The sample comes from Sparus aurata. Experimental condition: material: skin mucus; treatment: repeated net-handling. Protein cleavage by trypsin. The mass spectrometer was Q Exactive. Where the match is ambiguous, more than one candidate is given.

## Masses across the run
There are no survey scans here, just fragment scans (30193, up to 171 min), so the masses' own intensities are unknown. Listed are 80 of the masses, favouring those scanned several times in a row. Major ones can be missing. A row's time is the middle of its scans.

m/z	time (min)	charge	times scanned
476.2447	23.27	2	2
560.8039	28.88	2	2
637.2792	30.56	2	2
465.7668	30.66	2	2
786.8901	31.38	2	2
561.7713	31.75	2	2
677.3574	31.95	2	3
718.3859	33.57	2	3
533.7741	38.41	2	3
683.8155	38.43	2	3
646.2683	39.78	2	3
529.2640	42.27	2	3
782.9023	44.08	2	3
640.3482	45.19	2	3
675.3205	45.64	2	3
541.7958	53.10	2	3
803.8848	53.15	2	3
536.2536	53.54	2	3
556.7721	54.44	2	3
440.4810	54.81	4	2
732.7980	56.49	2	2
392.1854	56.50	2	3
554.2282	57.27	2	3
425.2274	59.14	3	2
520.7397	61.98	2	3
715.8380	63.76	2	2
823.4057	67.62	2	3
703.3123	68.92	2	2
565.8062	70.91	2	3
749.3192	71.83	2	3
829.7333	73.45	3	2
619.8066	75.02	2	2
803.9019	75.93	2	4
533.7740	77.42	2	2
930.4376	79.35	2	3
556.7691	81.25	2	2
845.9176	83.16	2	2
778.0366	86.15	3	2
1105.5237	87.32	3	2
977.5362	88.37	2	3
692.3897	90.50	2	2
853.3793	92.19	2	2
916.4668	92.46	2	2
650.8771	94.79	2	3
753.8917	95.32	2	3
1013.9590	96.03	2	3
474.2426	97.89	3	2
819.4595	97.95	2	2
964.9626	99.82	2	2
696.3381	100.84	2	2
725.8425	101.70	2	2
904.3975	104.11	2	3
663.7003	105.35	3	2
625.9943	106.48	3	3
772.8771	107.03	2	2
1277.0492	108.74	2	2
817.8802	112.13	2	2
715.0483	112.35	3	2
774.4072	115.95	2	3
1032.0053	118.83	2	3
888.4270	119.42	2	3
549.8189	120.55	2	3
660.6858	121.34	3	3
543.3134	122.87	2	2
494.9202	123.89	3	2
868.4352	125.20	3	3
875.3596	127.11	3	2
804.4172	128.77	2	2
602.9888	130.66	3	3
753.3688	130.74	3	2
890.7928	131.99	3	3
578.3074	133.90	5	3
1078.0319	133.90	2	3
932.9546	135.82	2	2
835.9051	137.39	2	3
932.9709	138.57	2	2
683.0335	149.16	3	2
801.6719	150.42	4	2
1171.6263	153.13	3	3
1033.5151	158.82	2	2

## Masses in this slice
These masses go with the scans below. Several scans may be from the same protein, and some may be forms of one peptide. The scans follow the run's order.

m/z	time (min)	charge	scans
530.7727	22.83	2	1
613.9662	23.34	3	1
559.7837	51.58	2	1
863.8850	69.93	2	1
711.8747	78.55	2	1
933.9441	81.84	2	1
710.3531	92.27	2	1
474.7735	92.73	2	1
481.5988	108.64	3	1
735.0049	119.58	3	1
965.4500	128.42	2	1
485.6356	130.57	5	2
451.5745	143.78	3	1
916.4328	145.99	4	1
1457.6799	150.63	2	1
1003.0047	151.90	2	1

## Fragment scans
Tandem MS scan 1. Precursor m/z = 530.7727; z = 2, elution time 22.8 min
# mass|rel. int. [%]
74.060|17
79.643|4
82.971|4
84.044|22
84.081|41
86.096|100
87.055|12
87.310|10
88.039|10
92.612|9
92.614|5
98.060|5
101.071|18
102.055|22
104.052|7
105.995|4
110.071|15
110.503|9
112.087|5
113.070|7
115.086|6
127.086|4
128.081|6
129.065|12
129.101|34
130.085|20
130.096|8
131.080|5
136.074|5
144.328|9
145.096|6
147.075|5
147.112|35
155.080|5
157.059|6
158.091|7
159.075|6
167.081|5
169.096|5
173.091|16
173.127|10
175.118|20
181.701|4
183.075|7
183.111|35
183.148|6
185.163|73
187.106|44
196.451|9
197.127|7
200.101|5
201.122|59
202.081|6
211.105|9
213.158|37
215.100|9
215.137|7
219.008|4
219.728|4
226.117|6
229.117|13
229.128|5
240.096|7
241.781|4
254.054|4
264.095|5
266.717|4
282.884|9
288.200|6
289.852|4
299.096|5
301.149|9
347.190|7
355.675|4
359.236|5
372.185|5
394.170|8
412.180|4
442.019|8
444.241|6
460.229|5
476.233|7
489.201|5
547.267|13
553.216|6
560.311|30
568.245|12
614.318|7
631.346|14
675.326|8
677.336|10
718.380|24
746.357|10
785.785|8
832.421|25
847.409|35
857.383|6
Peak assignments: 175.118 y1 | 288.200 y2 | 359.236 y3 | 560.311 y5 | 631.346 y6 | 718.380 y7 | 832.421 y8 | 229.117 b2 | 158.091 y1-NH3 | 614.318 y6-NH3 | 211.105 b2-H2O | 412.180 b4-H2O | 102.055 a1 | 201.122 a2 | 301.149 int. VNS | 372.185 int. VNSA | 84.044 imm. E-H2O | 86.096 imm. L/I | 87.055 imm. N | 112.087 imm. R-NH3
Top candidate: EVNSASNALR
Certainty: 0.99

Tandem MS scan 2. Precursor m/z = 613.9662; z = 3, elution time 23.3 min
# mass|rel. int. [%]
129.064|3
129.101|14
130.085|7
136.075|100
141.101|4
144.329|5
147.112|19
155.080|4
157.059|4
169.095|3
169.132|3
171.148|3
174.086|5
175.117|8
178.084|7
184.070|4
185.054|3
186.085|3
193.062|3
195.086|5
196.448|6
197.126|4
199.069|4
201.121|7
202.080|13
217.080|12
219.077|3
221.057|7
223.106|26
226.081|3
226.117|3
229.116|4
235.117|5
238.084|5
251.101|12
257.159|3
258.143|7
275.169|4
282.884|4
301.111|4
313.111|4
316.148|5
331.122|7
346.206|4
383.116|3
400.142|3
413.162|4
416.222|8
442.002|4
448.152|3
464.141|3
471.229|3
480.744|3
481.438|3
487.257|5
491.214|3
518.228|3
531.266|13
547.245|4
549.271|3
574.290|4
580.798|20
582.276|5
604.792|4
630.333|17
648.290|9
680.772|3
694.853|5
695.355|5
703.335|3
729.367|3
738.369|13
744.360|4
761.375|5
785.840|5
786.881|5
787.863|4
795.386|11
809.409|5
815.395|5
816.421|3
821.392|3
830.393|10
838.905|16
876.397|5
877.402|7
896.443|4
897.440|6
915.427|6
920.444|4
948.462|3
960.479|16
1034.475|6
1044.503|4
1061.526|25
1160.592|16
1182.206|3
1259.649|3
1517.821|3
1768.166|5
Peak assignments: 147.112 y1 | 275.169 y2 | 346.206 y3 | 816.421 y7 | 960.479 y9 | 480.744 y9^2+ | 1061.526 y10 | 531.266 y10^2+ | 1160.592 y11 | 580.798 y11^2+ | 1259.649 y12 | 630.333 y12^2+ | 694.853 y13^2+ | 738.369 y14^2+ | 795.386 y15^2+ | 838.905 y16^2+ | 251.101 b2 | 129.101 y1-H2O | 130.085 y1-NH3 | 257.159 y2-H2O | 258.143 y2-NH3 | 1044.503 y10-NH3 | 729.367 y14-H2O^2+ | 786.881 y15-NH3^2+ | 830.393 y16-NH3^2+ | 223.106 a2 | 174.086 int. SN-CO | 184.070 int. SN-H2O | 199.069 int. SE-H2O | 201.121 int. VT | 202.080 int. SN | 217.080 int. SE | 229.116 int. EV | 313.111 int. NSE-H2O | 316.148 int. SEV | 331.122 int. NSE | 471.229 int. GRQE | 136.075 imm. Y | 695.355 y13^2+ M+1
Top candidate: YSNSEVVTGSGRQEAQK
Certainty: 0.99
Looks chimeric with: GENLAQESQPR, 2+, precursor 614.80. Ions: 175.117 y1 | 301.111 b3 | 487.257 y4 | 744.360 y6 | 815.395 y7

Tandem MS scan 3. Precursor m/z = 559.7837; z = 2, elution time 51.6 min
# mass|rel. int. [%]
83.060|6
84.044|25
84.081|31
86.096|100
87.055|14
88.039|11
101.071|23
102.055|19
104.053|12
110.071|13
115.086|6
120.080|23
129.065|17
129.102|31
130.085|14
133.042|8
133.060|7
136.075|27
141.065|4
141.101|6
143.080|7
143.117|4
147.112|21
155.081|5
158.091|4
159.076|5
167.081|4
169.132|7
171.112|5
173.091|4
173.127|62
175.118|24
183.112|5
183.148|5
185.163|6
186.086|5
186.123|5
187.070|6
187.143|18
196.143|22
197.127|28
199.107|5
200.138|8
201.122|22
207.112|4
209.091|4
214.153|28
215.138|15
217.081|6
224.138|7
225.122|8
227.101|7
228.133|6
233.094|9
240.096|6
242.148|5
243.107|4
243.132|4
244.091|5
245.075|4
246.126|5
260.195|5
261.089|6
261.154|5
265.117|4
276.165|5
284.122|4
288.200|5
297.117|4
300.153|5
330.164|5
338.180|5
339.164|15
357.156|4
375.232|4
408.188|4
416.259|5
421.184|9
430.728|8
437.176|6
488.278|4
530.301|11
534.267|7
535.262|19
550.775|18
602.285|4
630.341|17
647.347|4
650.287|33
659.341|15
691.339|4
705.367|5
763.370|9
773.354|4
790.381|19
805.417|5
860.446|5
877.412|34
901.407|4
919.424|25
Peak assignments: 175.118 y1 | 276.165 y2 | 375.232 y3 | 535.262 y4 | 650.287 y5 | 763.370 y6 | 877.412 y7 | 242.148 b2 | 158.091 y1-NH3 | 224.138 b2-H2O | 225.122 b2-NH3 | 338.180 b3-H2O | 339.164 b3-NH3 | 101.071 a1 | 214.153 a2 | 550.775 p-H2O^2+ | 84.044 imm. Q-NH3 | 86.096 imm. L/I | 87.055 imm. N | 88.039 imm. D | 133.042 imm. C(cam)
Top candidate: QINIDC[Carbamidomethyl]VTR
Certainty: 0.99
Looks chimeric with: SLEMENAGLR, 2+, precursor 560.28. Ions: 201.122 b2 | 288.200 y2 | 330.164 b3 | 416.259 y4 | 530.301 y5 | 659.341 y6 | 790.381 y7 | 919.424 y8

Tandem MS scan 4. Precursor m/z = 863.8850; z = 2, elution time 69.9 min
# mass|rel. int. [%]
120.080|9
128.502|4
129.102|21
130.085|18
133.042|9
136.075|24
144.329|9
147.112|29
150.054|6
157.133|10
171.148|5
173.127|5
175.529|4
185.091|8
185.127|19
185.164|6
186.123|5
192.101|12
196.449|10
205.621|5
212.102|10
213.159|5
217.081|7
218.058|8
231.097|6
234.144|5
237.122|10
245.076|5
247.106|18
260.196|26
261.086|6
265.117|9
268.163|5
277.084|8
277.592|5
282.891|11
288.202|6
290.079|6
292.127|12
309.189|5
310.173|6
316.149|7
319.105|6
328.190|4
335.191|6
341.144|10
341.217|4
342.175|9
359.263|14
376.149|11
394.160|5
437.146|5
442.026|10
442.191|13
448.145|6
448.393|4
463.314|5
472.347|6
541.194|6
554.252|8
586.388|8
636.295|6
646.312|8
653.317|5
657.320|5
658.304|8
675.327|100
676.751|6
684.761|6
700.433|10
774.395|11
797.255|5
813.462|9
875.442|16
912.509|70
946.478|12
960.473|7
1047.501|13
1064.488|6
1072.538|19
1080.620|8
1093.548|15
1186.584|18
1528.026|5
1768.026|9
Peak assignments: 147.112 y1 | 260.196 y2 | 359.263 y3 | 472.347 y4 | 586.388 y5 | 700.433 y6 | 912.509 y8 | 1072.538 y9 | 1186.584 y10 | 265.117 b2 | 394.160 b3 | 541.194 b4 | 129.102 y1-H2O | 130.085 y1-NH3 | 658.304 y11-H2O^2+ | 247.106 b2-H2O | 376.149 b3-H2O | 797.255 b6-H2O | 237.122 a2 | 342.175 int. NNL | 554.252 int. PDNNL | 133.042 imm. C(cam) | 136.075 imm. Y
Top candidate: YTEM[Oxidation]NC[Carbamidomethyl]PDNNLVIK
Certainty: 0.90
Looks chimeric with: ALTGC[Carbamidomethyl]EFATVPNETSK, 2+, precursor 862.91. Ions: 185.127 b2 | 234.144 y2 | 335.191 y3 | 675.327 y6 | 774.395 y7 | 875.442 y8 | 946.478 y9 | 1093.548 y10

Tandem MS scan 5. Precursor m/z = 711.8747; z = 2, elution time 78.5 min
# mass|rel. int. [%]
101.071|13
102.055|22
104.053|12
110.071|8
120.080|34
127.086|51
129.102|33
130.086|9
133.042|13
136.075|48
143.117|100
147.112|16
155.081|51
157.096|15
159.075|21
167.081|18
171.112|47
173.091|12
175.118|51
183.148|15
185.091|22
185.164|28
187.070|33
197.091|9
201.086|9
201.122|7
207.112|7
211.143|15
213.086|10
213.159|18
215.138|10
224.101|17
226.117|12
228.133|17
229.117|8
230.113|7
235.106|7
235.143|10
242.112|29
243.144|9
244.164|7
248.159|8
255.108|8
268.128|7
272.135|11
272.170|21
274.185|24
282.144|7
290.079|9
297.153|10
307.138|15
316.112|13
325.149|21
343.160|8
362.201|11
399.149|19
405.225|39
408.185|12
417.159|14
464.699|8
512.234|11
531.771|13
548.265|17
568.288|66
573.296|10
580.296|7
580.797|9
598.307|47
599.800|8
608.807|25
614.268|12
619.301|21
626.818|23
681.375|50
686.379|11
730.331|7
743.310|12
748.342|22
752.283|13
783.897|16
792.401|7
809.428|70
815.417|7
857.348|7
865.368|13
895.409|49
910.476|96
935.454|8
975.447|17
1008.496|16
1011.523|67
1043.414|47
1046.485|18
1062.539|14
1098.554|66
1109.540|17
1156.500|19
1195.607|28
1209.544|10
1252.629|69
Peak assignments: 175.118 y1 | 274.185 y2 | 405.225 y3 | 568.288 y4 | 681.375 y5 | 809.428 y6 | 910.476 y7 | 1011.523 y8 | 1098.554 y9 | 1195.607 y10 | 598.307 y10^2+ | 1252.629 y11 | 626.818 y11^2+ | 171.112 b2 | 228.133 b3 | 792.401 y6-NH3 | 143.117 a2 | 127.086 int. GP-CO | 129.102 int. VG-CO | 155.081 int. GP | 157.096 int. VG | 167.081 int. PS-H2O | 185.091 int. PS | 224.101 int. GPS-H2O | 230.113 int. TQ | 242.112 int. GPS | 343.160 int. GPST | 101.071 imm. Q | 104.053 imm. M | 136.075 imm. Y
Top candidate: AVGPSTTQLYMVR
Certainty: 0.99
Looks chimeric with: VLYAC[Carbamidomethyl]ELTAEPR, 2+, precursor 711.36. Ions: 213.159 b2 | 272.170 y2 | 573.296 y5 | 686.379 y6 | 815.417 y7 | 975.447 y8 | 1046.485 y9 | 1209.544 y10

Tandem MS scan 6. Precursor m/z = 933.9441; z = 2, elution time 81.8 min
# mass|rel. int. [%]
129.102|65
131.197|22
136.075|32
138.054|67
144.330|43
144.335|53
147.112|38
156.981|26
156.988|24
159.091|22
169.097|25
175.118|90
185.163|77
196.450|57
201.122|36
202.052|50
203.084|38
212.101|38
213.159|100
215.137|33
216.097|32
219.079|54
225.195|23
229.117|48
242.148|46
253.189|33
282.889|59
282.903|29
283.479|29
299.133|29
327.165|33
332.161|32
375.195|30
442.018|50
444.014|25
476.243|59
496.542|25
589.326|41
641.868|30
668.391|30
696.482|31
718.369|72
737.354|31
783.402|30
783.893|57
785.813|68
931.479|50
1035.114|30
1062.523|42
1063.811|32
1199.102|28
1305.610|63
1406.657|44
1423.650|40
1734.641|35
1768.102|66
Peak assignments: no ion series assigned
Top candidate: none found

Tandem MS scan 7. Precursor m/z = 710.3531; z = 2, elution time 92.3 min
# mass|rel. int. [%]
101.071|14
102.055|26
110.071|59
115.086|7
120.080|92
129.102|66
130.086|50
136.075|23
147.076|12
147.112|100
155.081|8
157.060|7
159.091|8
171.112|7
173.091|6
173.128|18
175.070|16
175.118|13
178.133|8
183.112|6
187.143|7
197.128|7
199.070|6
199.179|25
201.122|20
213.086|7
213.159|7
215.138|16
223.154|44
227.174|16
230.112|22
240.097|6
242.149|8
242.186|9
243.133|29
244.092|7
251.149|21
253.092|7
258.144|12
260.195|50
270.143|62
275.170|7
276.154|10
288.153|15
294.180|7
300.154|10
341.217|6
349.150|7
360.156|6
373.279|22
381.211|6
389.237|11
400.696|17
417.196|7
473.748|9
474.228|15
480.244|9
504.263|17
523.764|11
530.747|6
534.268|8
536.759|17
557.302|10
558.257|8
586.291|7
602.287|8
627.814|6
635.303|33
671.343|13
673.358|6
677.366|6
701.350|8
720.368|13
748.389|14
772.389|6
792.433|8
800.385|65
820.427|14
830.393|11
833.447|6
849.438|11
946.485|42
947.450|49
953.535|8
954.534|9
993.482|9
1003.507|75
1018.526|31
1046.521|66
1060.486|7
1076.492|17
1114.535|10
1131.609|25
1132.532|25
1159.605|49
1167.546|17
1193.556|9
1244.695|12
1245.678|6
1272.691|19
Peak assignments: 147.112 y1 | 276.154 y2 | 389.237 y3 | 504.263 y4 | 635.303 y5 | 748.389 y6 | 849.438 y7 | 946.485 y8 | 473.748 y8^2+ | 1003.507 y9 | 175.070 b2 | 288.153 b3 | 417.196 b4 | 129.102 y1-H2O | 130.086 y1-NH3 | 258.144 y2-H2O | 1114.535 y10-H2O | 157.060 b2-H2O | 270.143 b3-H2O | 147.076 a2 | 701.350 p-H2O^2+ | 300.154 int. LEG | 360.156 int. IMD | 558.257 int. PTIMD | 671.343 int. PTIMDI | 102.055 imm. E
Top candidate: SSLEGPTIMDIEK
Certainty: 0.99

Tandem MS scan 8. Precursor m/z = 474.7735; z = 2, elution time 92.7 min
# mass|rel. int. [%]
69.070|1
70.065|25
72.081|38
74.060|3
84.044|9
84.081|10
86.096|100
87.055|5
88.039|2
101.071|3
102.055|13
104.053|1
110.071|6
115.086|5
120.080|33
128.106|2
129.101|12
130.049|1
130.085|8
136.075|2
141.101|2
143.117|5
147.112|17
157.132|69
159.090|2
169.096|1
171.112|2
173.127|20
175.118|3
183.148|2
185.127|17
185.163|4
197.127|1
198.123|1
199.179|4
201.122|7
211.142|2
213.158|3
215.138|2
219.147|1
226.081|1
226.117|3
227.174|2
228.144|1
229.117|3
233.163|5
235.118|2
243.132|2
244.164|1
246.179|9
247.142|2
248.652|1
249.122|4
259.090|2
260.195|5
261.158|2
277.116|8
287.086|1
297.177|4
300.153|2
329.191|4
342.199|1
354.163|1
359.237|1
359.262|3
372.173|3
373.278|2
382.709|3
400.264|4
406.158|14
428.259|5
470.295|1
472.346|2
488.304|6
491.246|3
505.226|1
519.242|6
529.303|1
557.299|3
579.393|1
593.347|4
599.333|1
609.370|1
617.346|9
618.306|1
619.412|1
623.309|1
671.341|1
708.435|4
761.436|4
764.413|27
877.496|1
Peak assignments: 147.112 y1 | 246.179 y2 | 359.262 y3 | 488.304 y4 | 617.346 y5 | 764.413 y6 | 382.709 y6^2+ | 877.496 y7 | 185.127 b2 | 129.101 y1-H2O | 130.085 y1-NH3 | 470.295 y4-H2O | 599.333 y5-H2O | 157.132 a2 | 185.163 int. IV-CO | 213.158 int. IV | 215.138 int. EI-CO | 233.163 int. LF-CO | 243.132 int. EI | 249.122 int. FE-CO | 259.090 int. EE | 261.158 int. LF | 277.116 int. FE | 342.199 int. EIV | 354.163 int. EEI-H2O | 372.173 int. EEI | 406.158 int. FEE | 519.242 int. LFEE | 72.081 imm. V | 84.044 imm. E-H2O | 84.081 imm. K-NH3 | 86.096 imm. L/I | 102.055 imm. E | 120.080 imm. F
Top candidate: ALFEEIVK
Certainty: 0.99
Looks chimeric with: RATVENEFVLLK, 3+, precursor 473.60. Ions: 228.144 b2 | 260.195 y2 | 329.191 b3 | 373.278 y3 | 428.259 b4 | 472.346 y4 | 557.299 b5 | 619.412 y5 | 671.341 b6

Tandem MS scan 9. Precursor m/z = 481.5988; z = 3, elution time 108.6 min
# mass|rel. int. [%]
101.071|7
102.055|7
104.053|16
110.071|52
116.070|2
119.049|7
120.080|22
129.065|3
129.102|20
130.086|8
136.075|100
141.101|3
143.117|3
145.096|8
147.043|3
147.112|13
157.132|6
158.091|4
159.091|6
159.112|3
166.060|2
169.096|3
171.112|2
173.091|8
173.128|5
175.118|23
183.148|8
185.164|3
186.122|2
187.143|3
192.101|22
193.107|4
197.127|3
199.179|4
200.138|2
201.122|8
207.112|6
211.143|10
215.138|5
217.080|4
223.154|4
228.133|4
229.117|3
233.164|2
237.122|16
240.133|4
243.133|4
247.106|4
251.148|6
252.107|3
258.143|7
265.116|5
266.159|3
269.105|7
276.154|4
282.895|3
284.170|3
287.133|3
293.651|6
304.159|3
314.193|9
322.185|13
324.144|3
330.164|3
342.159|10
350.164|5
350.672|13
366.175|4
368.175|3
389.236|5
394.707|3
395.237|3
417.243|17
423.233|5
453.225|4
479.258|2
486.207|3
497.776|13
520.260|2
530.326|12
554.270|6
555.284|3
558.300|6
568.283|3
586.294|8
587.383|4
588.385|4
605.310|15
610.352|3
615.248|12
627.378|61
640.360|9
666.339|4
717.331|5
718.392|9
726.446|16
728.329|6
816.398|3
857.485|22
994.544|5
Peak assignments: 175.118 y1 | 304.159 y2 | 417.243 y3 | 530.326 y4 | 627.378 y5 | 314.193 y5^2+ | 726.446 y6 | 857.485 y7 | 994.544 y8 | 497.776 y8^2+ | 640.360 y11^2+ | 265.116 b2 | 586.294 b5 | 293.651 b5^2+ | 717.331 b6 | 816.398 b7 | 158.091 y1-NH3 | 287.133 y2-NH3 | 610.352 y5-NH3 | 247.106 b2-H2O | 568.283 b5-H2O | 350.164 b6-H2O^2+ | 237.122 a2 | 558.300 a5 | 145.096 int. TA-CO | 173.091 int. TA | 183.148 int. PL-CO | 197.127 int. VP | 211.143 int. PL | 215.138 int. IE-CO | 223.154 int. LH-CO | 243.133 int. IE | 251.148 int. LH | 269.105 int. HM | 322.185 int. ALH | 368.175 int. HMV | 423.233 int. TALH | 453.225 int. ALHM | 102.055 imm. E | 104.053 imm. M | 110.071 imm. H | 136.075 imm. Y
Top candidate: YTALHMVPLIER
Certainty: 0.99

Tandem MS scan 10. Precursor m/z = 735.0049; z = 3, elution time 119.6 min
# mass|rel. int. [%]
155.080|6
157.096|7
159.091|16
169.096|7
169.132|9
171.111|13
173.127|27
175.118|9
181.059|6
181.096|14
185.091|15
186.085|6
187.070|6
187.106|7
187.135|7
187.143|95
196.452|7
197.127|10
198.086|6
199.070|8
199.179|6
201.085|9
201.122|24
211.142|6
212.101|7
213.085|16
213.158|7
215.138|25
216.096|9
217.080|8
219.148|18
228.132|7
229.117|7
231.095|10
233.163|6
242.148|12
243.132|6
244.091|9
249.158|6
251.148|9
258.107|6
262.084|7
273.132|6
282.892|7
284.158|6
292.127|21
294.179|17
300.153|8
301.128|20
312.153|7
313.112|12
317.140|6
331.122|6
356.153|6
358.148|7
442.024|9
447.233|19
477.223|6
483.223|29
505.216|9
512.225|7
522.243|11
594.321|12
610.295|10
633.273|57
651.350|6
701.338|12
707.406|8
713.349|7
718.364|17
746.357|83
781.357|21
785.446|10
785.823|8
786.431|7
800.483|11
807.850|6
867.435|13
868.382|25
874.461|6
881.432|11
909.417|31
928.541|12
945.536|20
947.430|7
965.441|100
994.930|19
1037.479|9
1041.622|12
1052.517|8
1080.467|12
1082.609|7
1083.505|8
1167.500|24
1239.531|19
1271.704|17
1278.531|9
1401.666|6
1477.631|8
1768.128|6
Peak assignments: 294.179 y2 | 197.127 y3^2+ | 594.321 y5 | 707.406 y6 | 867.435 y7 | 1083.505 y9 | 1477.631 y12 | 807.850 y13^2+ | 994.930 y16^2+ | 215.138 b2 | 187.143 a2
Top candidate: TLTC[Carbamidomethyl]LHSFC[Carbamidomethyl]SEC[Carbamidomethyl]INSVFK
Certainty: 0.99

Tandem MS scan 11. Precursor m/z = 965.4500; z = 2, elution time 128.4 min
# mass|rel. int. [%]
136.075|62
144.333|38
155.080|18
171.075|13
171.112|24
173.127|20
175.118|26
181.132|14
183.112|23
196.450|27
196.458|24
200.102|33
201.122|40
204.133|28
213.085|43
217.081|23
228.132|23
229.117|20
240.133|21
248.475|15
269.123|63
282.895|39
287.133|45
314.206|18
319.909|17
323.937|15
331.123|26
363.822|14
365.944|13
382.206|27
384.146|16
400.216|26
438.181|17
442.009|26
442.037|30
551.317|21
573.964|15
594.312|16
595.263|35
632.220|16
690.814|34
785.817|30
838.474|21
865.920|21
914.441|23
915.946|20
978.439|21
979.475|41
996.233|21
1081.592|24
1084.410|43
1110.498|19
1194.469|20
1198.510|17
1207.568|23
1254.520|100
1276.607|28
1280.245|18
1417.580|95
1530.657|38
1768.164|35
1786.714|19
Peak assignments: 175.118 y1 | 595.263 y4 | 1084.410 y8 | 1254.520 y10 | 1417.580 y11 | 1530.657 y12 | 200.102 b2 | 287.133 b3 | 400.216 b4 | 269.123 b3-H2O | 382.206 b4-H2O | 314.206 int. SLI | 136.075 imm. Y
Top candidate: AQSLIYGLMENDC[Carbamidomethyl]YPR
Certainty: 0.99

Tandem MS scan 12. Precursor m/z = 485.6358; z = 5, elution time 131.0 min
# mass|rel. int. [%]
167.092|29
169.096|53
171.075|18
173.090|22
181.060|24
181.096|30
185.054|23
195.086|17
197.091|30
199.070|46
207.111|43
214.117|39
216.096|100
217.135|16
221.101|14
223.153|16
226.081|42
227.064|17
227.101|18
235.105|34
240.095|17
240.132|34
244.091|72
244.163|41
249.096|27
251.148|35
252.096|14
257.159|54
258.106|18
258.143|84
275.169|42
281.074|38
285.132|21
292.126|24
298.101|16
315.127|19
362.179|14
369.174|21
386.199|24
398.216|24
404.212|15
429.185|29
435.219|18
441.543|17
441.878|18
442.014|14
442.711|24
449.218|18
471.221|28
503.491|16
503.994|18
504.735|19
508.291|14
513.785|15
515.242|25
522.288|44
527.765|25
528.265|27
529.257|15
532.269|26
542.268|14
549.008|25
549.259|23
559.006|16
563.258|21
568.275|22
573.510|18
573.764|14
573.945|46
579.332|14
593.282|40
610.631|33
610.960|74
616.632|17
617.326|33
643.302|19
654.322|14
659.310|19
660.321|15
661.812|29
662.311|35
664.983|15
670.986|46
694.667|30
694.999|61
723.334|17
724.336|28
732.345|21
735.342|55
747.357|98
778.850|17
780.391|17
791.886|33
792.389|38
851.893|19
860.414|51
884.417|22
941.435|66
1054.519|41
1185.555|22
Peak assignments: 275.169 y2 | 404.212 y3 | 532.269 y4 | 660.321 y5 | 747.357 y6 | 884.417 y7 | 442.711 y7^2+ | 941.435 y8 | 471.221 y8^2+ | 1054.519 y9 | 527.765 y9^2+ | 1185.555 y10 | 593.282 y10^2+ | 661.812 y11^2+ | 441.543 y11^3+ | 735.342 y12^2+ | 791.886 y13^2+ | 528.265 y13^3+ | 860.414 y14^2+ | 573.945 y14^3+ | 616.632 y15^3+ | 670.986 y16^3+ | 694.667 y17^3+ | 214.117 b2 | 257.159 y2-H2O | 258.143 y2-NH3 | 386.199 y3-H2O | 515.242 y4-NH3 | 643.302 y5-NH3 | 197.091 b2-NH3 | 315.127 int. NEA | 398.216 int. HLF | 429.185 int. YQH | 529.257 int. LFHM | 542.268 int. YQHL | 441.878 y11^3+ M+1 | 662.311 y11^2+ M+1 | 694.999 y17^3+ M+1 | 792.389 y13^2+ M+1
Top candidate: VNEAYQHLFHMLGHSQQEQK
Certainty: 0.99

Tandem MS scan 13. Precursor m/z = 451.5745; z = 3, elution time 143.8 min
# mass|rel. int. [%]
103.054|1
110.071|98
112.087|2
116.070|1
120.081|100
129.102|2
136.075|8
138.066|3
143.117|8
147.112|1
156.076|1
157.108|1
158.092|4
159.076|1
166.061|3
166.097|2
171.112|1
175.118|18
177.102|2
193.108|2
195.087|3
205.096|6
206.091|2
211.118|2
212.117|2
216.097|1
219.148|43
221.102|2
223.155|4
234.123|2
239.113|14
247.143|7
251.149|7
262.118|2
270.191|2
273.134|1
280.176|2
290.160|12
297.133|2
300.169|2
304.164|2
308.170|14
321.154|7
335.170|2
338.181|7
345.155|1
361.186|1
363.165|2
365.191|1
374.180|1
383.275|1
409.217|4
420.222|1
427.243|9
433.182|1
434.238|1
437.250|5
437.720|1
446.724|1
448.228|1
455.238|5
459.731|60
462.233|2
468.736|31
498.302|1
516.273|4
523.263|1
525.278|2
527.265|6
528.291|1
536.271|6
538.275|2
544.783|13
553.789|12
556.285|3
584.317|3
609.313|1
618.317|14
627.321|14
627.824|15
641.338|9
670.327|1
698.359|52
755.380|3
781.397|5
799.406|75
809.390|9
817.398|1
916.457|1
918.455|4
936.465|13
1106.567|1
Peak assignments: 175.118 y1 | 338.181 y2 | 437.250 y3 | 584.317 y4 | 641.338 y5 | 698.359 y6 | 799.406 y7 | 936.465 y8 | 468.736 y8^2+ | 525.278 y9^2+ | 1106.567 y10 | 553.789 y10^2+ | 627.321 y11^2+ | 247.143 b2 | 304.164 b3 | 916.457 b9 | 157.108 y1-H2O | 158.092 y1-NH3 | 321.154 y2-NH3 | 420.222 y3-NH3 | 781.397 y7-H2O | 918.455 y8-H2O | 459.731 y8-H2O^2+ | 516.273 y9-H2O^2+ | 544.783 y10-H2O^2+ | 618.317 y11-H2O^2+ | 219.148 a2 | 143.117 int. GL-CO | 159.076 int. TG | 171.112 int. GL | 177.102 int. FG-CO | 205.096 int. FG | 211.118 int. HT-CO | 216.097 int. TGG | 221.102 int. HT-H2O | 223.155 int. LH-CO | 239.113 int. HT | 251.149 int. LH | 262.118 int. GGF | 308.170 int. GLH | 361.186 int. GGFV | 363.165 int. TGGF | 409.217 int. GLHT | 455.238 int. FGLH | 110.071 imm. H | 112.087 imm. R-NH3 | 120.081 imm. F | 136.075 imm. Y | 627.824 y11^2+ M+1
Top candidate: VFGLHTGGFVYR
Certainty: 0.99

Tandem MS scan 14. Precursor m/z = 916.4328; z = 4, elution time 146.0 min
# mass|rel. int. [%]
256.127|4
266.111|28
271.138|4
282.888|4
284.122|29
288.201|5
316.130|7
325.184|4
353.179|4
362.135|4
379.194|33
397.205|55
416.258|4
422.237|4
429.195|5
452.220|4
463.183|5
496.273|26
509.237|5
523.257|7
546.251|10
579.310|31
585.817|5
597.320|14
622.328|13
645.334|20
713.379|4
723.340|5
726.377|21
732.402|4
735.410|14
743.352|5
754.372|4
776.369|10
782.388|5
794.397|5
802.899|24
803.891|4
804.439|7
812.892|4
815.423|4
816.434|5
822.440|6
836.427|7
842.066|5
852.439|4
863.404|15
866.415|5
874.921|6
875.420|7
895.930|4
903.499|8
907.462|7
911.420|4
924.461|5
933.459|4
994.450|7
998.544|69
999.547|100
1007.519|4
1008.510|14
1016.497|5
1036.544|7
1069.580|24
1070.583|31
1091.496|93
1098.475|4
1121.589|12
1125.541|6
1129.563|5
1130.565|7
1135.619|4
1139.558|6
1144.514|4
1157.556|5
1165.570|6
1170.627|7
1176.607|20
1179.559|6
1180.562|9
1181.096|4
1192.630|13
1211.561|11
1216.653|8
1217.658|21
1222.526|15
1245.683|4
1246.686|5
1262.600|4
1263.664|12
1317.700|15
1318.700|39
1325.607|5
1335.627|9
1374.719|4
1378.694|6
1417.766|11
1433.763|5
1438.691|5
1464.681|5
Peak assignments: 645.334 y5 | 776.369 y6 | 863.404 y7 | 994.450 y8 | 1091.496 y9 | 546.251 y9^2+ | 1222.526 y10 | 1335.627 y11 | 1464.681 y12 | 452.220 b4 | 523.257 b5 | 622.328 b6 | 735.410 b7 | 822.440 b8 | 1036.544 b10 | 1165.570 b11 | 812.892 b16^2+ | 933.459 b19^2+ | 804.439 b8-H2O | 903.499 b9-H2O | 803.891 b16-H2O^2+ | 874.921 b18-H2O^2+ | 875.420 b18-NH3^2+ | 924.461 b19-H2O^2+ | 316.130 int. PMS | 362.135 int. TME | 463.183 int. TTME
Top candidate: VSHQAVLSVDETGTEAAAVTTMEIMPMSMPEIMR
Certainty: 0.99

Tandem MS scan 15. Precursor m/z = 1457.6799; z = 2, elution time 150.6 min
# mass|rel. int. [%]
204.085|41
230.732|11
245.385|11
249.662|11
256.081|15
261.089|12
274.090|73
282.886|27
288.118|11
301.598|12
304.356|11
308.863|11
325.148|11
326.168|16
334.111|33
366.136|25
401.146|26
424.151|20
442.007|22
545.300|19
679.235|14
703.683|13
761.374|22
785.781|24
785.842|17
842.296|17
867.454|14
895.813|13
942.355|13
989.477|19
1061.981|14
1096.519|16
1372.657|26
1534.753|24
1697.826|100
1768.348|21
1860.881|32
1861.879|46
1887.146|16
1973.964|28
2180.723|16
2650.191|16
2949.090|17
Peak assignments: 867.454 y8 | 1096.519 y10 | 1372.657 y12 | 1697.826 y15 | 1860.881 y16 | 1973.964 y17 | 288.118 b3 | 679.235 b6 | 842.296 b7 | 401.146 b4-H2O | 326.168 int. PLD | 424.151 int. MEY | 1861.879 y16 M+1
Top candidate: EASMMEYVLYPLDLYNDSANYALTK
Certainty: 0.90

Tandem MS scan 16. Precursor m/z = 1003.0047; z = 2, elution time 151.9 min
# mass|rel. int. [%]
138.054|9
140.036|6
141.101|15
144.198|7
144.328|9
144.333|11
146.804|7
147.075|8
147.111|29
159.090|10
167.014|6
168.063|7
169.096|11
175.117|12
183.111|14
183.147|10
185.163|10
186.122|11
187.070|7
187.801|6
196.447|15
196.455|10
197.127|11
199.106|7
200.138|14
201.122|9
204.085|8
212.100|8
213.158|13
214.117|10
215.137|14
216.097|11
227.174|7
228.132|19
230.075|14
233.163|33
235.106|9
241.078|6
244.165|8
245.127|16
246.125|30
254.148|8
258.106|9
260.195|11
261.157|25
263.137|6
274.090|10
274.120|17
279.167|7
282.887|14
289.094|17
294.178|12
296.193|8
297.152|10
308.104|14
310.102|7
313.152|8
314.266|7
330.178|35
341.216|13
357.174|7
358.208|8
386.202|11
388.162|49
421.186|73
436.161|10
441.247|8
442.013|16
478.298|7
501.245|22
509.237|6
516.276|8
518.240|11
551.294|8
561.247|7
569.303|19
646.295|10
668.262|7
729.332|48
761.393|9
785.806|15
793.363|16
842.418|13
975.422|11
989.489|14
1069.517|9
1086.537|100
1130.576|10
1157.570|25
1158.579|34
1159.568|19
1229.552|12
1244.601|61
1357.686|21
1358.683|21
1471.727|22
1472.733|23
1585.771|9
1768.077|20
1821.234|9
Peak assignments: 147.111 y1 | 294.178 y2 | 441.247 y3 | 569.303 y4 | 729.332 y5 | 842.418 y6 | 989.489 y7 | 1086.537 y8 | 1157.570 y9 | 1244.601 y10 | 1357.686 y11 | 1471.727 y12 | 261.157 b2 | 421.186 b3 | 761.393 b6 | 551.294 y4-H2O | 1069.517 y8-NH3 | 233.163 a2 | 341.216 int. LNL | 358.208 int. PFI | 386.202 int. NLSA | 388.162 int. C[Carbamidomethyl]LN | 436.161 int. C[Carbamidomethyl]QF | 501.245 int. C[Carbamidomethyl]LNL | 518.240 int. PFIC[Carbamidomethyl] | 646.295 int. PFIC[Carbamidomethyl]Q | 793.363 int. PFIC[Carbamidomethyl]QF | 1158.579 y9 M+1 | 1358.683 y11 M+1 | 1472.733 y12 M+1
Top candidate: LFC[Carbamidomethyl]LNLSAPFIC[Carbamidomethyl]QFFK
Certainty: 0.99

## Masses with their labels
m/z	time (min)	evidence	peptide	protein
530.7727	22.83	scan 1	EVNSASNALR	SNRPA
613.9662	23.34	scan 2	YSNSEVVTGSGRQEAQK	CYFIP1
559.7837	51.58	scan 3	QINIDC[Carbamidomethyl]VTR	RGS13
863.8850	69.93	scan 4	YTEM[Oxidation]NC[Carbamidomethyl]PDNNLVIK	a variant or close relative of Serine protease (A0A671UFL1)
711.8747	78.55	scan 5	AVGPSTTQLYMVR	CYFIP1
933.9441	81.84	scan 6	unassigned	-
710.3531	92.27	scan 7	SSLEGPTIMDIEK	CYFIP1
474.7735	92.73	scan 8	ALFEEIVK	ADK
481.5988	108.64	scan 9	YTALHMVPLIER	CYFIP1
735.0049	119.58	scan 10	TLTC[Carbamidomethyl]LHSFC[Carbamidomethyl]SEC[Carbamidomethyl]INSVFK	E3 ubiquitin-protein ligase (A0A671XRB0)
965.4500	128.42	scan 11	AQSLIYGLMENDC[Carbamidomethyl]YPR	RGS13
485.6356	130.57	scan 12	VNEAYQHLFHMLGHSQQEQK	SERPINA4
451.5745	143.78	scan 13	VFGLHTGGFVYR	Serine protease (A0A671UFL1)
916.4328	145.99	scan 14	VSHQAVLSVDETGTEAAAVTTMEIMPMSMPEIMR	SERPINA4
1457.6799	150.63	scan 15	EASMMEYVLYPLDLYNDSANYALTK	CYFIP1
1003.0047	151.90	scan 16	LFC[Carbamidomethyl]LNLSAPFIC[Carbamidomethyl]QFFK	ADK

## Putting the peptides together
- Scans 2, 5, 7, 9 and 15: 5 peptides of Cytoplasmic FMR1-interacting protein (CYFIP1, A0A671VVB8). These scans cover residues 366-382, 551-563, 582-594, 657-681 and 1054-1065 of its 1253 residues.
- Scans 3 and 11: 2 peptides of Regulator of G-protein signaling 1 (RGS13, A0A671VPF3). These scans cover residues 71-79 and 97-112 of its 126 residues.
- Scans 4 and 13: 2 peptides of Serine protease (A0A671UFL1) or of its close relatives.
- Scans 8 and 16: 2 peptides of adenosine kinase (ADK, A0A671YU26). These scans cover residues 73-80 and 218-233 of its 405 residues.
- Scans 12 and 14: 2 peptides of Serpin peptidase inhibitor, clade A (alpha-1 antiproteinase, antitrypsin), member 1 (SERPINA4, A0A671VHN9). These scans cover residues 138-157 and 378-411 of its 440 residues.